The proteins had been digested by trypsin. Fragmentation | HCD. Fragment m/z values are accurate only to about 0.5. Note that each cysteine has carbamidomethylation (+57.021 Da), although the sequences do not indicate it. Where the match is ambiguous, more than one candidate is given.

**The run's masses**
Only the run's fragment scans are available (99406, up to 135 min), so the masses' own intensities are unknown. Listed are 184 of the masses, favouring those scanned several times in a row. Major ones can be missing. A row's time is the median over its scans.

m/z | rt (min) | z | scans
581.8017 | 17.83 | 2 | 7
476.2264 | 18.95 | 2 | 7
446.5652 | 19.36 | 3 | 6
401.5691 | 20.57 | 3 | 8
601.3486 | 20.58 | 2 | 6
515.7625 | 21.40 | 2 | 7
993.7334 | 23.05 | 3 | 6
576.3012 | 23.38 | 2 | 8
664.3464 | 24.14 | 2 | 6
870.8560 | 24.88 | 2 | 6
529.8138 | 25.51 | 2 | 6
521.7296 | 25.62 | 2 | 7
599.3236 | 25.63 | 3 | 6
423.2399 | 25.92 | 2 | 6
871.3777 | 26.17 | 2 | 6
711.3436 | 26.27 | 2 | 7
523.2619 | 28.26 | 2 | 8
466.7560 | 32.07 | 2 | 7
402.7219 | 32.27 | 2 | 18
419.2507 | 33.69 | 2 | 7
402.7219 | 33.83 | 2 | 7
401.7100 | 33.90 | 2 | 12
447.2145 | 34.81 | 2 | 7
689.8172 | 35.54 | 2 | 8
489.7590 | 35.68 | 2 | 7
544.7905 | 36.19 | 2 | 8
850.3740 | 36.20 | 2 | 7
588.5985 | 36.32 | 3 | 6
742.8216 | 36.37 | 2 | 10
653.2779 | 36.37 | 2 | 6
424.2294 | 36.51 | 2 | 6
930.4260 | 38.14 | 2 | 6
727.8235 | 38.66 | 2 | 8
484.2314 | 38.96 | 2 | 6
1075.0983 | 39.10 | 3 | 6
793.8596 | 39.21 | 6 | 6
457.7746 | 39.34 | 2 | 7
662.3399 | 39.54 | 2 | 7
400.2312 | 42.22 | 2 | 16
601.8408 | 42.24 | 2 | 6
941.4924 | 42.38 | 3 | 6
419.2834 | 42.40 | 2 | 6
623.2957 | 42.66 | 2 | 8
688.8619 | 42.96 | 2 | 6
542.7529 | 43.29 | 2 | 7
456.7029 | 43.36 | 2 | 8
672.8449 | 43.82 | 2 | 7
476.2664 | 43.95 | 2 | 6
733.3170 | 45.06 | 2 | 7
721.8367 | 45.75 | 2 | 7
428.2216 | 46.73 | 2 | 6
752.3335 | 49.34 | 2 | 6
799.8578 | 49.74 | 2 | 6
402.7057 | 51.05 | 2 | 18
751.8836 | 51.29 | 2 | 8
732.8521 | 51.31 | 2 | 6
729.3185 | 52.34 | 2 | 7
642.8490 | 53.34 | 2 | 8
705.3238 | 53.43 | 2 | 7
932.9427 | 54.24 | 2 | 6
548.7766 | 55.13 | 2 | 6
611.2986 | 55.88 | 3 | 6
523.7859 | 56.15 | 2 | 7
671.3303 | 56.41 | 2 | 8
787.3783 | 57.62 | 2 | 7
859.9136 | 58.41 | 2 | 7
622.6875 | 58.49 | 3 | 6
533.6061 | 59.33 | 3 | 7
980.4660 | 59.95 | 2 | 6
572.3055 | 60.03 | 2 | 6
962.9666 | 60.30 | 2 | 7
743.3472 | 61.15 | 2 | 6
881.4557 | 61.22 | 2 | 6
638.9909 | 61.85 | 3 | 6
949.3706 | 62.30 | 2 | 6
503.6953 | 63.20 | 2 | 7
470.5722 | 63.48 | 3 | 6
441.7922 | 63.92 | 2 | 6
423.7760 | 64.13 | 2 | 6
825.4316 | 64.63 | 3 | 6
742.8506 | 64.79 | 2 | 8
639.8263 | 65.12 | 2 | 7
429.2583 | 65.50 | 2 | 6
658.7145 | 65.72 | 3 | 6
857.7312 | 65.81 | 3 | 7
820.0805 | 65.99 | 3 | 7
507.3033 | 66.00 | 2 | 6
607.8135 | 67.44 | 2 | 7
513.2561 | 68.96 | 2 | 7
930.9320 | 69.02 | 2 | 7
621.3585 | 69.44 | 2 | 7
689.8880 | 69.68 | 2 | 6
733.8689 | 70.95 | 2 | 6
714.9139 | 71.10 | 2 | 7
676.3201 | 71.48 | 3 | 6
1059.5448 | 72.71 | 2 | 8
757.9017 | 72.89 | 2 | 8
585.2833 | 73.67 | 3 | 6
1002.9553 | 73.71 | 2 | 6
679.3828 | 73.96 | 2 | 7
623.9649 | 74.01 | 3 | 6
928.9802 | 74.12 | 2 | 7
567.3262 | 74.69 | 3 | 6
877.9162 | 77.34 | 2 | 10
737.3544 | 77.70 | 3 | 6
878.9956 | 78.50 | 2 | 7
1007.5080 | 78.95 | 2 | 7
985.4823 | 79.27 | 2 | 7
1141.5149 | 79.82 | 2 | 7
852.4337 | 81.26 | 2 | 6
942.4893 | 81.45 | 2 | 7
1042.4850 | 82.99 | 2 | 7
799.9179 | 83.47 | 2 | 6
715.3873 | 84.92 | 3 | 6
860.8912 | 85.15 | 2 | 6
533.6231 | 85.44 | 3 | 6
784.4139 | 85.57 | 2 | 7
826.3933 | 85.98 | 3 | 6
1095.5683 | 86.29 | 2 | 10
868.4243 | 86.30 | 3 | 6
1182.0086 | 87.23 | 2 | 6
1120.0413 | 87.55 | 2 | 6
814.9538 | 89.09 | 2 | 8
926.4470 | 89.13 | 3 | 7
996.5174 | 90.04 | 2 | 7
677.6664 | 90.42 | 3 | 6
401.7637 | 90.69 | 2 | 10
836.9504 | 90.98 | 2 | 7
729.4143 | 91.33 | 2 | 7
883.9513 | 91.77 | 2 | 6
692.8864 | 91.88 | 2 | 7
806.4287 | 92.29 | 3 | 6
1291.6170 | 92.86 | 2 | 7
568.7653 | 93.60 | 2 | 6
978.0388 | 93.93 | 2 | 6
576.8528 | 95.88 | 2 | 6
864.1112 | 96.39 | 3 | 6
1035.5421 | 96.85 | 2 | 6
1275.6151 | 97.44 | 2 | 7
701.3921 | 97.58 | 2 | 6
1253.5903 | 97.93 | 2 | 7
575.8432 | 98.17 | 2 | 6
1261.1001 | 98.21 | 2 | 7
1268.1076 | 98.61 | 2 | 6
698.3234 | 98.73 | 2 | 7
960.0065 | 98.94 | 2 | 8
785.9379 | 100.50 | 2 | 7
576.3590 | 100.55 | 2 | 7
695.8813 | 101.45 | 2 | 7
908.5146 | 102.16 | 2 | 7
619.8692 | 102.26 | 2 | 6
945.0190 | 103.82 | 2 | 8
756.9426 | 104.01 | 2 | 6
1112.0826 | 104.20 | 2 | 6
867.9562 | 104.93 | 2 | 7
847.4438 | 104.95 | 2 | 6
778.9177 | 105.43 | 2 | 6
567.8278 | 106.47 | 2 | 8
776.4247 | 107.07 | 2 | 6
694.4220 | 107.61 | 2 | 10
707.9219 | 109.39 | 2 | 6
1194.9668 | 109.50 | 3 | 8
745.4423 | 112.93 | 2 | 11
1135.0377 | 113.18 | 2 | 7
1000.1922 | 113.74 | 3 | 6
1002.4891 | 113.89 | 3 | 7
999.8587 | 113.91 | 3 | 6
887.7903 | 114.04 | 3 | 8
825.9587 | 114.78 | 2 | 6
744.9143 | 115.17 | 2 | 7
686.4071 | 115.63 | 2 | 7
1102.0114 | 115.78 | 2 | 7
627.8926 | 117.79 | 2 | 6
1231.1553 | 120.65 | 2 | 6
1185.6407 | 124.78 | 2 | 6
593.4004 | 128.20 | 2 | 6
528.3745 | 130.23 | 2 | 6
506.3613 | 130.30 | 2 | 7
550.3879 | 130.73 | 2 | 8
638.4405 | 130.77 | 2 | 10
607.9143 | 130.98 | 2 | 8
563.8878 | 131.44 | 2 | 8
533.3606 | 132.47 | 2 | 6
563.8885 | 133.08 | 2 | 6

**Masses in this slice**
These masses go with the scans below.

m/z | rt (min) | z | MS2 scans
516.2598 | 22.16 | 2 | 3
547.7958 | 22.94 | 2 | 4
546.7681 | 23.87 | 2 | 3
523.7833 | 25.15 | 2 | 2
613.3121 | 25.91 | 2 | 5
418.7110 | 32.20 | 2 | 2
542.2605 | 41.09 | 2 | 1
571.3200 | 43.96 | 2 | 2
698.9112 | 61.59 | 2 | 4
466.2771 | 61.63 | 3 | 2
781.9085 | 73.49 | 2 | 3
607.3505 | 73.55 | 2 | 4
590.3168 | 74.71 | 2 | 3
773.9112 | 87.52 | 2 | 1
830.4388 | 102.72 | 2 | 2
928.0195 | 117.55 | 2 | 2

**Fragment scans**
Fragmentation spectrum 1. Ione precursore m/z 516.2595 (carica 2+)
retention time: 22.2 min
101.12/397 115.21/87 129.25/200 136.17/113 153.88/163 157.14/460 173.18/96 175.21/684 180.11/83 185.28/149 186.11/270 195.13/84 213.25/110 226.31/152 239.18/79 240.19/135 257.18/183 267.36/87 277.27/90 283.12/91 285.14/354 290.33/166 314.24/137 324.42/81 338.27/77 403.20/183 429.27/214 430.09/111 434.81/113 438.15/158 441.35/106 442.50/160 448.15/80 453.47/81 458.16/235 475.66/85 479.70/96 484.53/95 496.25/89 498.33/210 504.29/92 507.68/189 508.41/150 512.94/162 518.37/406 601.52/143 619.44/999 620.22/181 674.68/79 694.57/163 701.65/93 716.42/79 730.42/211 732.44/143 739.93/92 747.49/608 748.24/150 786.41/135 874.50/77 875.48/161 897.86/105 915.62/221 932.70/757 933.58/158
Peak assignments:
175.21: y1 +R
290.33: y2 +D
403.20: y3 +L
518.37: y4 +D
619.44: y5 +T
747.49: y6 +Q
875.48: y7 +Q
932.70: y8 +G
157.14: b2 +VG
285.14: b3 +Q
730.42: y6-17
496.25: b5-18
129.25: a2
257.18: a3
933.58: y8 13C
Peptide: VGQQTDLDR, 99%

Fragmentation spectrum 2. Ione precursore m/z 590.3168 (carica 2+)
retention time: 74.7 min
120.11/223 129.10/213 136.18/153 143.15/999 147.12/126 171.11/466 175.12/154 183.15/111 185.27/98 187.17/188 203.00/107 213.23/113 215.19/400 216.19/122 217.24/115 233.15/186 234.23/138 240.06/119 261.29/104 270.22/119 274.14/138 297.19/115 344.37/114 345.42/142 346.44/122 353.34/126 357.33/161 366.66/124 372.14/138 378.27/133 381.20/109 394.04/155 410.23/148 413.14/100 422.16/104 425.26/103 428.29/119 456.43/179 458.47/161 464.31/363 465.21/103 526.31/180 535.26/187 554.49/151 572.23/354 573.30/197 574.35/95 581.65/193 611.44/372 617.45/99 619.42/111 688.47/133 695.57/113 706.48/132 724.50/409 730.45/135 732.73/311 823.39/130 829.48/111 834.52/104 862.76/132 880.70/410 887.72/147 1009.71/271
Peak assignments:
147.12: y1 +K
464.31: y4 +TES
611.44: y5 +F
724.50: y6 +L
823.39: y7 +V
880.70: y8 +G
1009.71: y9 +E
171.11: b2 +GL
357.33: b4 +EG
456.43: b5 +V
706.48: y6-18
143.15: a2
581.65: precursor-18(2+)
120.11: imm. F
465.21: y4 13C
Peptide: GLEGVLFTESK, 99%

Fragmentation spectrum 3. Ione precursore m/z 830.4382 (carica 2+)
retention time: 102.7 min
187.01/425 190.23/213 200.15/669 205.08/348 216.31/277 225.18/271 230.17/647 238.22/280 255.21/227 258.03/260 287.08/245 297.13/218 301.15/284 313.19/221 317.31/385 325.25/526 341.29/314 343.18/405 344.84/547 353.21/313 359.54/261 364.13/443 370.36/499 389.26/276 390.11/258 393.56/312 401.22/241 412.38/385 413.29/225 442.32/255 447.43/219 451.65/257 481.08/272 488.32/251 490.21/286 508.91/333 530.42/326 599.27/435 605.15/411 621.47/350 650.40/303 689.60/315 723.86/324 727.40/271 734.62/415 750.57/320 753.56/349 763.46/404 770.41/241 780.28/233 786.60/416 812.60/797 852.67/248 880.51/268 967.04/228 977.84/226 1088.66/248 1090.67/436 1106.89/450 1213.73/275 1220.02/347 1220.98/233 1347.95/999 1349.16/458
Peak assignments:
393.56: y3 +FAR
621.47: y5 +VE
734.62: y6 +I
977.84: y8 +DQ
1106.89: y9 +E
1220.02: y10 +L
1347.95: y12 +GA
200.15: b2 +AQ
313.19: b3 +L
370.36: b4 +G
1088.66: y9-18
1220.98: y10 13C
Peptide: AQLGALEDQIVEFAR, 99%

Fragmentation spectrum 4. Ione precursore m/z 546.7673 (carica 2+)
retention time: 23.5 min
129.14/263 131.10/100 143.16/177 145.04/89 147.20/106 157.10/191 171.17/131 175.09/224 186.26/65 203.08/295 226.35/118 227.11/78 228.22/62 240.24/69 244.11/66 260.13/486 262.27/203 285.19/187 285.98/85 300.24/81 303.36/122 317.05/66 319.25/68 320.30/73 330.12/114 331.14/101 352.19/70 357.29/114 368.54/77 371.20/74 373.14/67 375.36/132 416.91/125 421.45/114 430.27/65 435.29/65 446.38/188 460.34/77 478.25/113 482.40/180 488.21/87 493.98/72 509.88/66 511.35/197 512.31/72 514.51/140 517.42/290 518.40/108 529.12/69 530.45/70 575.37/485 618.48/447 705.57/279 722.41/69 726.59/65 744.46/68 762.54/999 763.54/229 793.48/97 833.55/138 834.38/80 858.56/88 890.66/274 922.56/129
Peak assignments:
262.27: y2 +SR
375.36: y3 +L
446.38: y4 +A
517.42: y5 +A
618.48: y6 +T
705.57: y7 +S
762.54: y8 +G
833.55: y9 +A
890.66: y10 +G
203.08: b2 +SD
260.13: b3 +G
357.29: y3-18
744.46: y8-18
371.20: b5-17
175.09: a2 or y1
518.40: y5 13C
763.54: y8 13C
834.38: y9 13C
Peptide: SDGAGSTAALSR, 99%

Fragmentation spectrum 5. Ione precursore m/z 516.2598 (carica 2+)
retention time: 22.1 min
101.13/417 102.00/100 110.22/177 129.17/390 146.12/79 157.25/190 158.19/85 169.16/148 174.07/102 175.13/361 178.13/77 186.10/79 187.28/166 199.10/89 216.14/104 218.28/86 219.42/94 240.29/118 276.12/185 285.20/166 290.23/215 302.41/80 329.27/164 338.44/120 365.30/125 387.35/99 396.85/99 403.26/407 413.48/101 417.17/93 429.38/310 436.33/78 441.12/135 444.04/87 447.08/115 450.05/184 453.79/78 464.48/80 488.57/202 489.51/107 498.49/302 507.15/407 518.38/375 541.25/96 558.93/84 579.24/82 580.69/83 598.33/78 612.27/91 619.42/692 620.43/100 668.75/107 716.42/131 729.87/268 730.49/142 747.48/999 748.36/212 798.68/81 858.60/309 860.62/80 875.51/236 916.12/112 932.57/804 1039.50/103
Same precursor as scan 1 and at about the same time. Recurring here: that scan's y1, y2, y3, y4, y5, y6, y7 and y8.
Peak assignments:
175.13: y1 +R
290.23: y2 +D
403.26: y3 +L
518.38: y4 +D
619.42: y5 +T
747.48: y6 +Q
875.51: y7 +Q
932.57: y8 +G
285.20: b3 +VGQ
612.27: b6-17
129.17: a2
157.25: b2 or y1-18
507.15: precursor-18(2+)
620.43: y5 13C
748.36: y6 13C
Peptide: VGQQTDLDR, 99%

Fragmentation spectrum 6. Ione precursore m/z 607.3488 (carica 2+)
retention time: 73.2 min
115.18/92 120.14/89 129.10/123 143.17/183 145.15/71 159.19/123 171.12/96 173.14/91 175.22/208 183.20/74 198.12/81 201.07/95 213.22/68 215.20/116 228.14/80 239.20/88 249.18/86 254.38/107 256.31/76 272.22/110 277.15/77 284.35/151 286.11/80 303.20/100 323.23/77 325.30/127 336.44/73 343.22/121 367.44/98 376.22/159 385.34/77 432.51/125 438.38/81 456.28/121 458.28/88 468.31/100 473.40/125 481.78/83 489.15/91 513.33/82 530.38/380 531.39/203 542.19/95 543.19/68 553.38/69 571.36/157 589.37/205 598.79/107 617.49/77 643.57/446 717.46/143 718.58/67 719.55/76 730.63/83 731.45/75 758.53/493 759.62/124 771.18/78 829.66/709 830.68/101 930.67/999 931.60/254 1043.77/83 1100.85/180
Peak assignments:
175.22: y1 +R
303.20: y2 +Q
473.40: y4 +GL
530.38: y5 +G
643.57: y6 +L
758.53: y7 +D
829.66: y8 +A
930.67: y9 +T
1043.77: y10 +I
1100.85: y11 +G
171.12: b2 +LG
284.35: b3 +I
385.34: b4 +T
571.36: b6 +AD
286.11: y2-17
367.44: b4-18
438.38: b5-18
553.38: b6-18
143.17: a2
256.31: a3
456.28: b5 or y4-17
513.33: y5-17 or y10-18(2+)
759.62: y7 13C
830.68: y8 13C
931.60: y9 13C
Peptide: LGITADLGGLQR, 99%

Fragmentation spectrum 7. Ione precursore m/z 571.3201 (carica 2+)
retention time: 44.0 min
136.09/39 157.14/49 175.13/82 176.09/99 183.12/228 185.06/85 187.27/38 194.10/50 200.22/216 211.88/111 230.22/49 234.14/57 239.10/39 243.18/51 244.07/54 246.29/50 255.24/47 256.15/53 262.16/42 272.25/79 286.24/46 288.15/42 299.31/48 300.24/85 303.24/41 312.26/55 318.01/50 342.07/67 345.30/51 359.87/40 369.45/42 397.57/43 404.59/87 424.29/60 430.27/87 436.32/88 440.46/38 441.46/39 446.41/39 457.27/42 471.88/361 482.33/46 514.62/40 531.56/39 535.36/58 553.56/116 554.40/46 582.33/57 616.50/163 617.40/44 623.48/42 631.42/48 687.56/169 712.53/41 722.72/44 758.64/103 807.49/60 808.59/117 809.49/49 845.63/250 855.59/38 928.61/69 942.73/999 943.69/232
Peak assignments:
175.13: y1 +R
246.29: y2 +A
430.27: y4 +IA
616.50: y6 +SV
687.56: y7 +A
758.64: y8 +A
845.63: y9 +S
942.73: y10 +P
471.88: y10(2+)
200.22: b2 +AQ
712.53: b8
157.14: y1-18
299.31: y3-18
300.24: y3-17
183.12: b2-17
807.49: b9-18
808.59: b9-17
617.40: y6 13C
809.49: b9-17 13C
943.69: y10 13C
Peptide: AQPSAASVIAAR, 99%

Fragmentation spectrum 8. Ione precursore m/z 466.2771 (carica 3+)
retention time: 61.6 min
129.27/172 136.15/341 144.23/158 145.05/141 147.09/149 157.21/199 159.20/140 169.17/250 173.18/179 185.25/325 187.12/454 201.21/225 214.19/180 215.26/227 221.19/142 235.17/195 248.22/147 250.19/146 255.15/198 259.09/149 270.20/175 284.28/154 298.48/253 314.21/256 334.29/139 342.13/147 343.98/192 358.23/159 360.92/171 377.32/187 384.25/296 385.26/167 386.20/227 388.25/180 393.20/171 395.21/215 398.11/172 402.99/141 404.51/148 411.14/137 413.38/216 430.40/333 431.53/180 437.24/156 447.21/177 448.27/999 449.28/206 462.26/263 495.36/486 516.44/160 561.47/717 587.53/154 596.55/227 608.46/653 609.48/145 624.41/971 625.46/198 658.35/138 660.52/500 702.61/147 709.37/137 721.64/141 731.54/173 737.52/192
Peak assignments:
147.09: y1 +K
248.22: y2 +T
462.26: y4 +DV
561.47: y5 +V
660.52: y6 +V
270.20: b2 +RI
495.36: b4 +PQ
624.41: b5 +E
737.52: b6 +L
625.46: b5 13C
Peptide: RIPQELVVDVTK, 99%

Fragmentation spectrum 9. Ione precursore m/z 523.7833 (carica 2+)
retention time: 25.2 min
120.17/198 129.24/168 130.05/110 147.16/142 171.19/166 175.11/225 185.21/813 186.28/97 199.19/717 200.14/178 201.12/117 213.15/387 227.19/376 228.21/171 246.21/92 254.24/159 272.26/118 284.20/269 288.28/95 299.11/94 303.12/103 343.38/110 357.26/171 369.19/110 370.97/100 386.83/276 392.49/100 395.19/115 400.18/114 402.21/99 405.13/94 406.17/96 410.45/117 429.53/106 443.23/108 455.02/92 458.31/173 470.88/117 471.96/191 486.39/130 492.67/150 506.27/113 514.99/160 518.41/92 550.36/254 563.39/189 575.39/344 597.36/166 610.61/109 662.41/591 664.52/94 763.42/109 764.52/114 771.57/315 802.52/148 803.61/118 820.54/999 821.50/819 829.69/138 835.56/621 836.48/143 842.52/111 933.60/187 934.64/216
Peak assignments:
175.11: y1 +R
303.12: y2 +Q
518.41: y5 +SAG
575.39: y6 +G
288.28: y6(2+)
662.41: y7 +S
763.42: y8 +T
820.54: y9 +G
933.60: y10 +L
227.19: b2 +LL
284.20: b3 +G
199.19: a2
357.26: a4
514.99: precursor-18(2+)
Peptide: LLGTSGSAGQR, 99%

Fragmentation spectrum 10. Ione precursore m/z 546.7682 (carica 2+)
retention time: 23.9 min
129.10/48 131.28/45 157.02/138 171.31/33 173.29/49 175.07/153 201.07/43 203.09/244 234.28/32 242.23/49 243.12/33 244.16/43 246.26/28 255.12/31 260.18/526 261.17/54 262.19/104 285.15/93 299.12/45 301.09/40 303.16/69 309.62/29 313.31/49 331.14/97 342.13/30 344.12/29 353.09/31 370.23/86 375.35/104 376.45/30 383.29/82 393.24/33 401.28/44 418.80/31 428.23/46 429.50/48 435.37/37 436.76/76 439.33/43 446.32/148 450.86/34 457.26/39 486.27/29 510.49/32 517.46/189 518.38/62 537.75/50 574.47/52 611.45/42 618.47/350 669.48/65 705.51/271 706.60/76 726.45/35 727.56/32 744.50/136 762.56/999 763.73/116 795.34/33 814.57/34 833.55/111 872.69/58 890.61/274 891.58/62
Same precursor as scan 4 and at about the same time. Shared peaks include that scan's y3, y4, y5, y6, y7, y8, y9 and y10.
Peak assignments:
262.19: y2 +SR
375.35: y3 +L
446.32: y4 +A
517.46: y5 +A
618.47: y6 +T
705.51: y7 +S
762.56: y8 +G
833.55: y9 +A
890.61: y10 +G
203.09: b2 +SD
260.18: b3 +G
331.14: b4 +A
744.50: y8-18
242.23: b3-18
370.23: b5-18
457.26: b6-18
303.16: a4
175.07: a2 or y1
376.45: y3 13C
518.38: y5 13C
706.60: y7 13C
763.73: y8 13C
891.58: y10 13C
Peptide: SDGAGSTAALSR, 99%

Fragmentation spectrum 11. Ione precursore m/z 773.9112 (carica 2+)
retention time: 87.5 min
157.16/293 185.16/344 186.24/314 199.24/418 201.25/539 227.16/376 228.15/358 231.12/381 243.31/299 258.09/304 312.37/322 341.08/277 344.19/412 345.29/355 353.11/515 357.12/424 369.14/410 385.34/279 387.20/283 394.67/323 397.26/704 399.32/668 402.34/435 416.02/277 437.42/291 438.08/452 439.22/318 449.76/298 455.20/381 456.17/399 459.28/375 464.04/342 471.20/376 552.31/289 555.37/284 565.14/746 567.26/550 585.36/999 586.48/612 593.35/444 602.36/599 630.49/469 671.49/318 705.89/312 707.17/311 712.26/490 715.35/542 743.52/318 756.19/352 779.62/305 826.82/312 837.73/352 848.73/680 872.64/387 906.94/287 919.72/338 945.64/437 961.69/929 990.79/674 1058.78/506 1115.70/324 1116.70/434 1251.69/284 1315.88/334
Peak assignments:
593.35: y5
848.73: y8 +ALA
961.69: y9 +I
185.16: b2 +AL
387.20: y3-18
416.02: y8-18(2+)
157.16: a2
Peptide: ALGMNVIALASTEEK, 90%

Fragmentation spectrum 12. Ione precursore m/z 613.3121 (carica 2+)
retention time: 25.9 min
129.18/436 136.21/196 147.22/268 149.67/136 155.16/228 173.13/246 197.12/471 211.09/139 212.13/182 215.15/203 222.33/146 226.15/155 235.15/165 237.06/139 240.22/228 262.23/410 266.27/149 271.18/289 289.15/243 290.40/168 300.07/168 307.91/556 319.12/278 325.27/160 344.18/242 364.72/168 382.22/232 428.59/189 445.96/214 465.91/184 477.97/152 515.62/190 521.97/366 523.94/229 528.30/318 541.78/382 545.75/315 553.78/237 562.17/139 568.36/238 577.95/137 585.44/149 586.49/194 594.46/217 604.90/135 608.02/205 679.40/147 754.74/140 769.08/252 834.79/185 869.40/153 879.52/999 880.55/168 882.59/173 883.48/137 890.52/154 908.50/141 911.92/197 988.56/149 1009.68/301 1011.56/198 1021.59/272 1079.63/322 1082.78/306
Peak assignments:
147.22: y1 +K
262.23: y2 +D
319.12: y3 +G
882.59: y8
1011.56: y9 +E
1082.78: y10 +A
541.78: y10(2+)
215.15: b2 +[+42.0106]-TA
344.18: b3 +E
307.91: b5(2+) +NR
1079.63: b10
129.18: y1-18
197.12: b2-18
890.52: b8-17
Peptide: [+42.0106]-TAENRPPVGDK, 99%

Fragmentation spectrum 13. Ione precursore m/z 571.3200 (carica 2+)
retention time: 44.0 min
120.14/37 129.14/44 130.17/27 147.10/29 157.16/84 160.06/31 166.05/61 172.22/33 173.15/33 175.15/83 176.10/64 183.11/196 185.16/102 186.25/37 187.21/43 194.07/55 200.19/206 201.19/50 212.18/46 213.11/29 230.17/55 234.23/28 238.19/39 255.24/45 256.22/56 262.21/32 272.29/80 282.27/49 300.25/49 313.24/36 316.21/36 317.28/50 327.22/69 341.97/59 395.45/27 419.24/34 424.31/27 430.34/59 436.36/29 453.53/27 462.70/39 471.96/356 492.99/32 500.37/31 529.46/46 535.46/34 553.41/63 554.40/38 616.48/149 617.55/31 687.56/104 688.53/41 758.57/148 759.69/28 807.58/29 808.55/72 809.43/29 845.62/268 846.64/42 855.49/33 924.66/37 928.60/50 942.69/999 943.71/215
Same precursor as scan 7 and at about the same time. The peaks in common include scan 7's y1, y4, y6, y7, y8, y9, y10 and y10(2+).
Peak assignments:
175.15: y1 +R
317.28: y3 +AA
430.34: y4 +I
529.46: y5 +V
616.48: y6 +S
687.56: y7 +A
758.57: y8 +A
845.62: y9 +S
942.69: y10 +P
471.96: y10(2+)
200.19: b2 +AQ
157.16: y1-18
924.66: y10-18
183.11: b2-17
807.58: b9-18
808.55: b9-17
172.22: a2
617.55: y6 13C
688.53: y7 13C
759.69: y8 13C
809.43: b9-17 13C
846.64: y9 13C
943.71: y10 13C
Peptide: AQPSAASVIAAR, 99%

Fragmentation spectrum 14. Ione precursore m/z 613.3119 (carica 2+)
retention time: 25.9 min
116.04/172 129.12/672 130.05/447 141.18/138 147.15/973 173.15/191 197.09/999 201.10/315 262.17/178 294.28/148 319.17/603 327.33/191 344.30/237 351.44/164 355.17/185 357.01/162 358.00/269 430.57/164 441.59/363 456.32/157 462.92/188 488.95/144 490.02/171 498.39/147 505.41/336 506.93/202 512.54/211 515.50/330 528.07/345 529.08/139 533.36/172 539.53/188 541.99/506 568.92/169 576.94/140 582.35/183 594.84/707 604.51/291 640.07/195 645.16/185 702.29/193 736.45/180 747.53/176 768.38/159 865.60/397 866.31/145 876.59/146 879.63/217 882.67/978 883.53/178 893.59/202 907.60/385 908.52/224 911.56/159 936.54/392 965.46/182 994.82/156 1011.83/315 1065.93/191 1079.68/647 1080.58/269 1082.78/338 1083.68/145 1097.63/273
Same precursor as scan 12 and at about the same time. Recurring here: that scan's b10, y1, y2, y3, y8, y9, y10 and y10(2+).
Peak assignments:
147.15: y1 +K
262.17: y2 +D
319.17: y3 +G
515.50: y5 +PV
768.38: y7 +RP
882.67: y8 +N
1011.83: y9 +E
1082.78: y10 +A
541.99: y10(2+)
344.30: b3 +[+42.0106]-TAE
907.60: b8
1079.68: b10 +GD
129.12: y1-18
498.39: y5-17
116.04: a1
604.51: precursor-18(2+)
883.53: y8 13C
908.52: b8 13C
1080.58: b10 13C
1083.68: y10 13C
Peptide: [+42.0106]-TAENRPPVGDK, 99%

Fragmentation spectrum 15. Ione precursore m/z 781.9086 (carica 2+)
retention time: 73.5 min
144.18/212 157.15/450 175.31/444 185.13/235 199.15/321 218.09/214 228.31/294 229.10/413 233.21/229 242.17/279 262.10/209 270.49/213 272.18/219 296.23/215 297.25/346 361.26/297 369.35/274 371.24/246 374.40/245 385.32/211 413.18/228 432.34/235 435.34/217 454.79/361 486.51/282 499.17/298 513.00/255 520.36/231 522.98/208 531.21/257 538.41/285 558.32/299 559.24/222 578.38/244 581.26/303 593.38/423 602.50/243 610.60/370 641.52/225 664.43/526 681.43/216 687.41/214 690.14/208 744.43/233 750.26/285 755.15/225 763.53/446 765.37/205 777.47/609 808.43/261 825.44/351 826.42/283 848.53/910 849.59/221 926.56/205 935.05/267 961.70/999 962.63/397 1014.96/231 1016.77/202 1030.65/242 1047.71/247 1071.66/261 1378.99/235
Against scan 11, the neutral mass is about 15.99 Da heavier. The peaks in common include that scan's b2, y5, y8 and y9.
Peak assignments:
593.38: y5
664.43: y6 +A
777.47: y7 +L
848.53: y8 +A
961.70: y9 +I
690.14: y13(2+)
185.13: b2 +AL
242.17: b3 +G
602.50: b6 +M[+15.9949]NV
371.24: b4-18
157.15: a2
361.26: a4
849.59: y8 13C
962.63: y9 13C
Peptide: ALGM[+15.9949]NVIALASTEEK, 99%

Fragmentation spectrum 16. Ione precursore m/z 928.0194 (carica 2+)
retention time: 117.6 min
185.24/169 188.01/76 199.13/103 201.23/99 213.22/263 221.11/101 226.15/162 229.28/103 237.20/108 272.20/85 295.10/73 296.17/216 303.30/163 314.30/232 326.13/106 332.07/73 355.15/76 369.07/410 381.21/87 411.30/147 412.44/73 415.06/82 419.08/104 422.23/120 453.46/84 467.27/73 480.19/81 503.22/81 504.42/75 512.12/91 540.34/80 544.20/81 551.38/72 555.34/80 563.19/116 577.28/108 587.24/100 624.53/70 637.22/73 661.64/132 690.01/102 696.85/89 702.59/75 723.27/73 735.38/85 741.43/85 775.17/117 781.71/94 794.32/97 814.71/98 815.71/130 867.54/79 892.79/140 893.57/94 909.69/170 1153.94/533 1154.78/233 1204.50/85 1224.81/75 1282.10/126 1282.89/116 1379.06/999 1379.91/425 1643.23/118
Peak assignments:
303.30: y3 +AGR
814.71: y8
1153.94: y11 +PEI
1224.81: y12 +A
1282.10: y13 +G
1379.06: y14 +P
690.01: y14(2+)
1643.23: y16 +TY
213.22: b2 +IV
314.30: b3 +T
702.59: b7
909.69: y9-18
781.71: b8-18
185.24: a2
1379.91: y14 13C
Peptide: IVTYPGAPEILADLVAGR, 99%

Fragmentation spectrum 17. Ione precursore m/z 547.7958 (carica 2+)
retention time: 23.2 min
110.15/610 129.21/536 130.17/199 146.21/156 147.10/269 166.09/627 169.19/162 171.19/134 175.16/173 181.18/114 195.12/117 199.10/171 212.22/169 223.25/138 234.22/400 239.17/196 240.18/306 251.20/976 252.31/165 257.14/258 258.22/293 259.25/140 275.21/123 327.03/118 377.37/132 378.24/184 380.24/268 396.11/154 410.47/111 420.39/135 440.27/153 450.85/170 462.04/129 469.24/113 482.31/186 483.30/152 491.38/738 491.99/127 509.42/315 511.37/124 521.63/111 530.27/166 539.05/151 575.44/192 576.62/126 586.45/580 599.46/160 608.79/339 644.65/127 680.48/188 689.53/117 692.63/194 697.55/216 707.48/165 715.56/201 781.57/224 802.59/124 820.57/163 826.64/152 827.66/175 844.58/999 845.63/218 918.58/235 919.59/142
Peak assignments:
147.10: y1 +K
275.21: y2 +Q
586.45: y5 +PTL
715.56: y6 +E
844.58: y7 +E
251.20: b2 +IH
380.24: b3 +E
509.42: b4 +E
707.48: b6 +PT
820.57: b7 +L
129.21: y1-18
258.22: y2-17
802.59: b7-18
223.25: a2
491.38: y8(2+) or b4-18
539.05: precursor-18(2+)
110.15: imm. H
845.63: y7 13C
Peptide: IHEEPTLQK, 99%

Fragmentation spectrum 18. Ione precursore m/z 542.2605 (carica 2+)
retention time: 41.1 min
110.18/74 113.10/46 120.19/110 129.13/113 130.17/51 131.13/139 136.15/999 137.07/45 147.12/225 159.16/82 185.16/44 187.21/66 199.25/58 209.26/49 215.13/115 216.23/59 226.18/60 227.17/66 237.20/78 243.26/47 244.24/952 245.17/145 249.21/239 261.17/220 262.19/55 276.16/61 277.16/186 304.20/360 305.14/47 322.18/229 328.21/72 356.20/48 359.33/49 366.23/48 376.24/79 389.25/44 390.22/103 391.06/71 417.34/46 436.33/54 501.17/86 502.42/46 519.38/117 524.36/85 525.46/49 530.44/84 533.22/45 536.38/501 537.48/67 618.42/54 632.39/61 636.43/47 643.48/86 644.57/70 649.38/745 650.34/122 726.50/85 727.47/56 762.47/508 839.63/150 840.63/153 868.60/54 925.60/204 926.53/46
Peak assignments:
147.12: y1 +K
261.17: y2 +N
376.24: y3 +D
536.38: y4 +C
649.38: y5 +I
762.47: y6 +L
925.60: y7 +Y
159.16: b2 +GT
322.18: b3 +Y
129.13: y1-18
243.26: y2-18
244.24: y2-17
632.39: y5-17
304.20: b3-18
417.34: b4-18
530.44: b5-18
131.13: a2
136.15: imm. Y
537.48: y4 13C
650.34: y5 13C
926.53: y7 13C
Peptide: GTYLICDNK, 99%

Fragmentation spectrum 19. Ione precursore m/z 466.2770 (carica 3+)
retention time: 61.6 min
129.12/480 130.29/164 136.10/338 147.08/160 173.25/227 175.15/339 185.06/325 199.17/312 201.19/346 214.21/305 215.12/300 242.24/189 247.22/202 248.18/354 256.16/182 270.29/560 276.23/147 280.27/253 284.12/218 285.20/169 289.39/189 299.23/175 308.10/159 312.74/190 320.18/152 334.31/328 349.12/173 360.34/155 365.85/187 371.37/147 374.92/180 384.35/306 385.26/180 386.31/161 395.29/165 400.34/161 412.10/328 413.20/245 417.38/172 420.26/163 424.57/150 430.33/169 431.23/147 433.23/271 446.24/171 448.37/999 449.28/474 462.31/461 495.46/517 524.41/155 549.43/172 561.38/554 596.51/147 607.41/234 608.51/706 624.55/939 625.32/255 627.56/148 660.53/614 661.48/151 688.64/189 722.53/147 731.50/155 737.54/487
Same precursor as scan 8 and at about the same time. Shared peaks include scan 8's b4, b5, b6, y1, y2, y4, y5 and y6.
Peak assignments:
147.08: y1 +K
248.18: y2 +T
462.31: y4 +DV
561.38: y5 +V
660.53: y6 +V
270.29: b2 +RI
495.46: b4 +PQ
624.55: b5 +E
312.74: b5(2+)
737.54: b6 +L
607.41: b5-17
242.24: a2
129.12: a1 or y1-18
661.48: y6 13C
Peptide: RIPQELVVDVTK, 99%

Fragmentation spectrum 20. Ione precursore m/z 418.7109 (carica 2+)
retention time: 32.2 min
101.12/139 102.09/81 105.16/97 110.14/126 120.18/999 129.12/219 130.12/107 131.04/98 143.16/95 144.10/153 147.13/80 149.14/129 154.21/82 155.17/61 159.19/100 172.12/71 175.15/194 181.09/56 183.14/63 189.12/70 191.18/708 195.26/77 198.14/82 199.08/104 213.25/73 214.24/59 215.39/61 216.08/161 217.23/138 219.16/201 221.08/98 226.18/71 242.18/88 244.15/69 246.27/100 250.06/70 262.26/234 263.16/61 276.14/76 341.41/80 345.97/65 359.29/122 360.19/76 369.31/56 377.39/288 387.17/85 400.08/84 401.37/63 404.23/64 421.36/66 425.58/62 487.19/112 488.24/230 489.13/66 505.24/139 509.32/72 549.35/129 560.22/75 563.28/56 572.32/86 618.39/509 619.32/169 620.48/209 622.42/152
Peak assignments:
147.13: y1 +K
262.26: y2 +D
505.24: y4 +QD
618.39: y5 +L
219.16: b2 +AF
129.12: y1-18
488.24: y4-17
191.18: a2
120.18: imm. F
489.13: y4-17 13C
619.32: y5 13C
Peptide: AFLQDDK, 98%

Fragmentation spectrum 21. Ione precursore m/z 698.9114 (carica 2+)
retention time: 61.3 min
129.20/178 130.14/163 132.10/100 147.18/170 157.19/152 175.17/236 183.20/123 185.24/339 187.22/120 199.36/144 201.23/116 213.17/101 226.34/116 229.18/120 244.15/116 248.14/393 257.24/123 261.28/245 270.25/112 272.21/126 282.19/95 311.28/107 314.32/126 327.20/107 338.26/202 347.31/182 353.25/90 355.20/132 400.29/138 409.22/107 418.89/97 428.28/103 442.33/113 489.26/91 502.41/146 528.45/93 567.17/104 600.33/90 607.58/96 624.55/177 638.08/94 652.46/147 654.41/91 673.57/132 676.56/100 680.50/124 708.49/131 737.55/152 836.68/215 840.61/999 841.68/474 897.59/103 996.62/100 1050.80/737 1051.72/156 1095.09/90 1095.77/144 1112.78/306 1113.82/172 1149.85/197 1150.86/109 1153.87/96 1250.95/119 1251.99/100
Same neutral mass as scan 19, at another charge and at about the same time. Recurring here: that scan's b2, b5, b6, y1 and y2.
Peak assignments:
147.18: y1 +K
248.14: y2 +T
347.31: y3 +V
270.25: b2 +RI
624.55: b5 +PQE
737.55: b6 +L
836.68: b7 +V
1050.80: b9 +VD
1149.85: b10 +V
1250.95: b11 +T
607.58: b5-17
129.20: a1 or y1-18
1051.72: b9 13C
1150.86: b10 13C
1251.99: b11 13C
Peptide: RIPQELVVDVTK, 99%

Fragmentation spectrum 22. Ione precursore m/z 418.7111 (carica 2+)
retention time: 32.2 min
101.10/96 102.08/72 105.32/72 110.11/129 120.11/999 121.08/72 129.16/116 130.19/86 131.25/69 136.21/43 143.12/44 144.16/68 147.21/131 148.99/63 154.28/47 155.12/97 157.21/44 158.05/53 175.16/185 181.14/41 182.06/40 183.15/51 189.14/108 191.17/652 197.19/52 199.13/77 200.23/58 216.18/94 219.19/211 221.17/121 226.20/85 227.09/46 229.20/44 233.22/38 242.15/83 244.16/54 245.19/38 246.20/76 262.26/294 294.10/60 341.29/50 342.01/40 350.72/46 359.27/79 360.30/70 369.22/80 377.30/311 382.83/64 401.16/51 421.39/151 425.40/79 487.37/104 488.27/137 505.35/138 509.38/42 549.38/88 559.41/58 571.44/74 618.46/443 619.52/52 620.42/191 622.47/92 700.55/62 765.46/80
Same precursor as scan 20 and at about the same time. The peaks in common include scan 20's b2, y1, y2, y4 and y5.
Peak assignments:
147.21: y1 +K
262.26: y2 +D
377.30: y3 +D
505.35: y4 +Q
618.46: y5 +L
765.46: y6 +F
219.19: b2 +AF
129.16: y1-18
359.27: y3-18
487.37: y4-18
488.27: y4-17
191.17: a2
120.11: imm. F
619.52: y5 13C
Peptide: AFLQDDK, 99%

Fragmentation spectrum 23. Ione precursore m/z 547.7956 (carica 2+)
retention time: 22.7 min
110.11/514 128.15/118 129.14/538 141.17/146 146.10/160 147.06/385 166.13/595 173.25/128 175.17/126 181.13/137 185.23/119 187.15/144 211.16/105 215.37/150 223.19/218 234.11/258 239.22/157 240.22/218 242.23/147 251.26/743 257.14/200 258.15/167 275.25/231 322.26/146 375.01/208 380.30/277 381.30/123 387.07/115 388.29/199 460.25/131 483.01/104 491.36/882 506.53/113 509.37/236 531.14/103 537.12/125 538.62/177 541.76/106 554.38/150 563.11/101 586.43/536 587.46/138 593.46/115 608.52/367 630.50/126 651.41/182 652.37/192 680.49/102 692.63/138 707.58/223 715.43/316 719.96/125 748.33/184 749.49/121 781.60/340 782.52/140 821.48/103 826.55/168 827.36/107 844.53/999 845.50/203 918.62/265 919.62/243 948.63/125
Same precursor as scan 17. Recurring here: scan 17's b2, b3, b4, y1, y2, y5, y6 and y7.
Peak assignments:
147.06: y1 +K
275.25: y2 +Q
388.29: y3 +L
586.43: y5 +PT
715.43: y6 +E
844.53: y7 +E
491.36: y8(2+) +H
251.26: b2 +IH
380.30: b3 +E
509.37: b4 +E
948.63: b8
129.14: y1-18
826.55: y7-18
223.19: a2
110.11: imm. H
587.46: y5 13C
827.36: y7-18 13C
845.50: y7 13C
Peptide: IHEEPTLQK, 99%

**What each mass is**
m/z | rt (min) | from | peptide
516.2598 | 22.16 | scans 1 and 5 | VGQQTDLDR
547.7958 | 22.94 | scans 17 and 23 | IHEEPTLQK
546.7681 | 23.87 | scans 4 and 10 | SDGAGSTAALSR
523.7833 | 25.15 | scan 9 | LLGTSGSAGQR
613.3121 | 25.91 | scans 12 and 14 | [+42.0106]-TAENRPPVGDK
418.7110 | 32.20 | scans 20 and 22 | AFLQDDK
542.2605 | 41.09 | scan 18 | GTYLICDNK
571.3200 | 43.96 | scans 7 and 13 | AQPSAASVIAAR
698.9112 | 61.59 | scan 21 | RIPQELVVDVTK
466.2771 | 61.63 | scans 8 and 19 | RIPQELVVDVTK
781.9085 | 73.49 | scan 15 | ALGM[+15.9949]NVIALASTEEK
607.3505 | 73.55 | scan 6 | LGITADLGGLQR
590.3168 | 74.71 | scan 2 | GLEGVLFTESK
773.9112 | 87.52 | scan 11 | ALGMNVIALASTEEK
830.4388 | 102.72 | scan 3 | AQLGALEDQIVEFAR
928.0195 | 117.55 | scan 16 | IVTYPGAPEILADLVAGR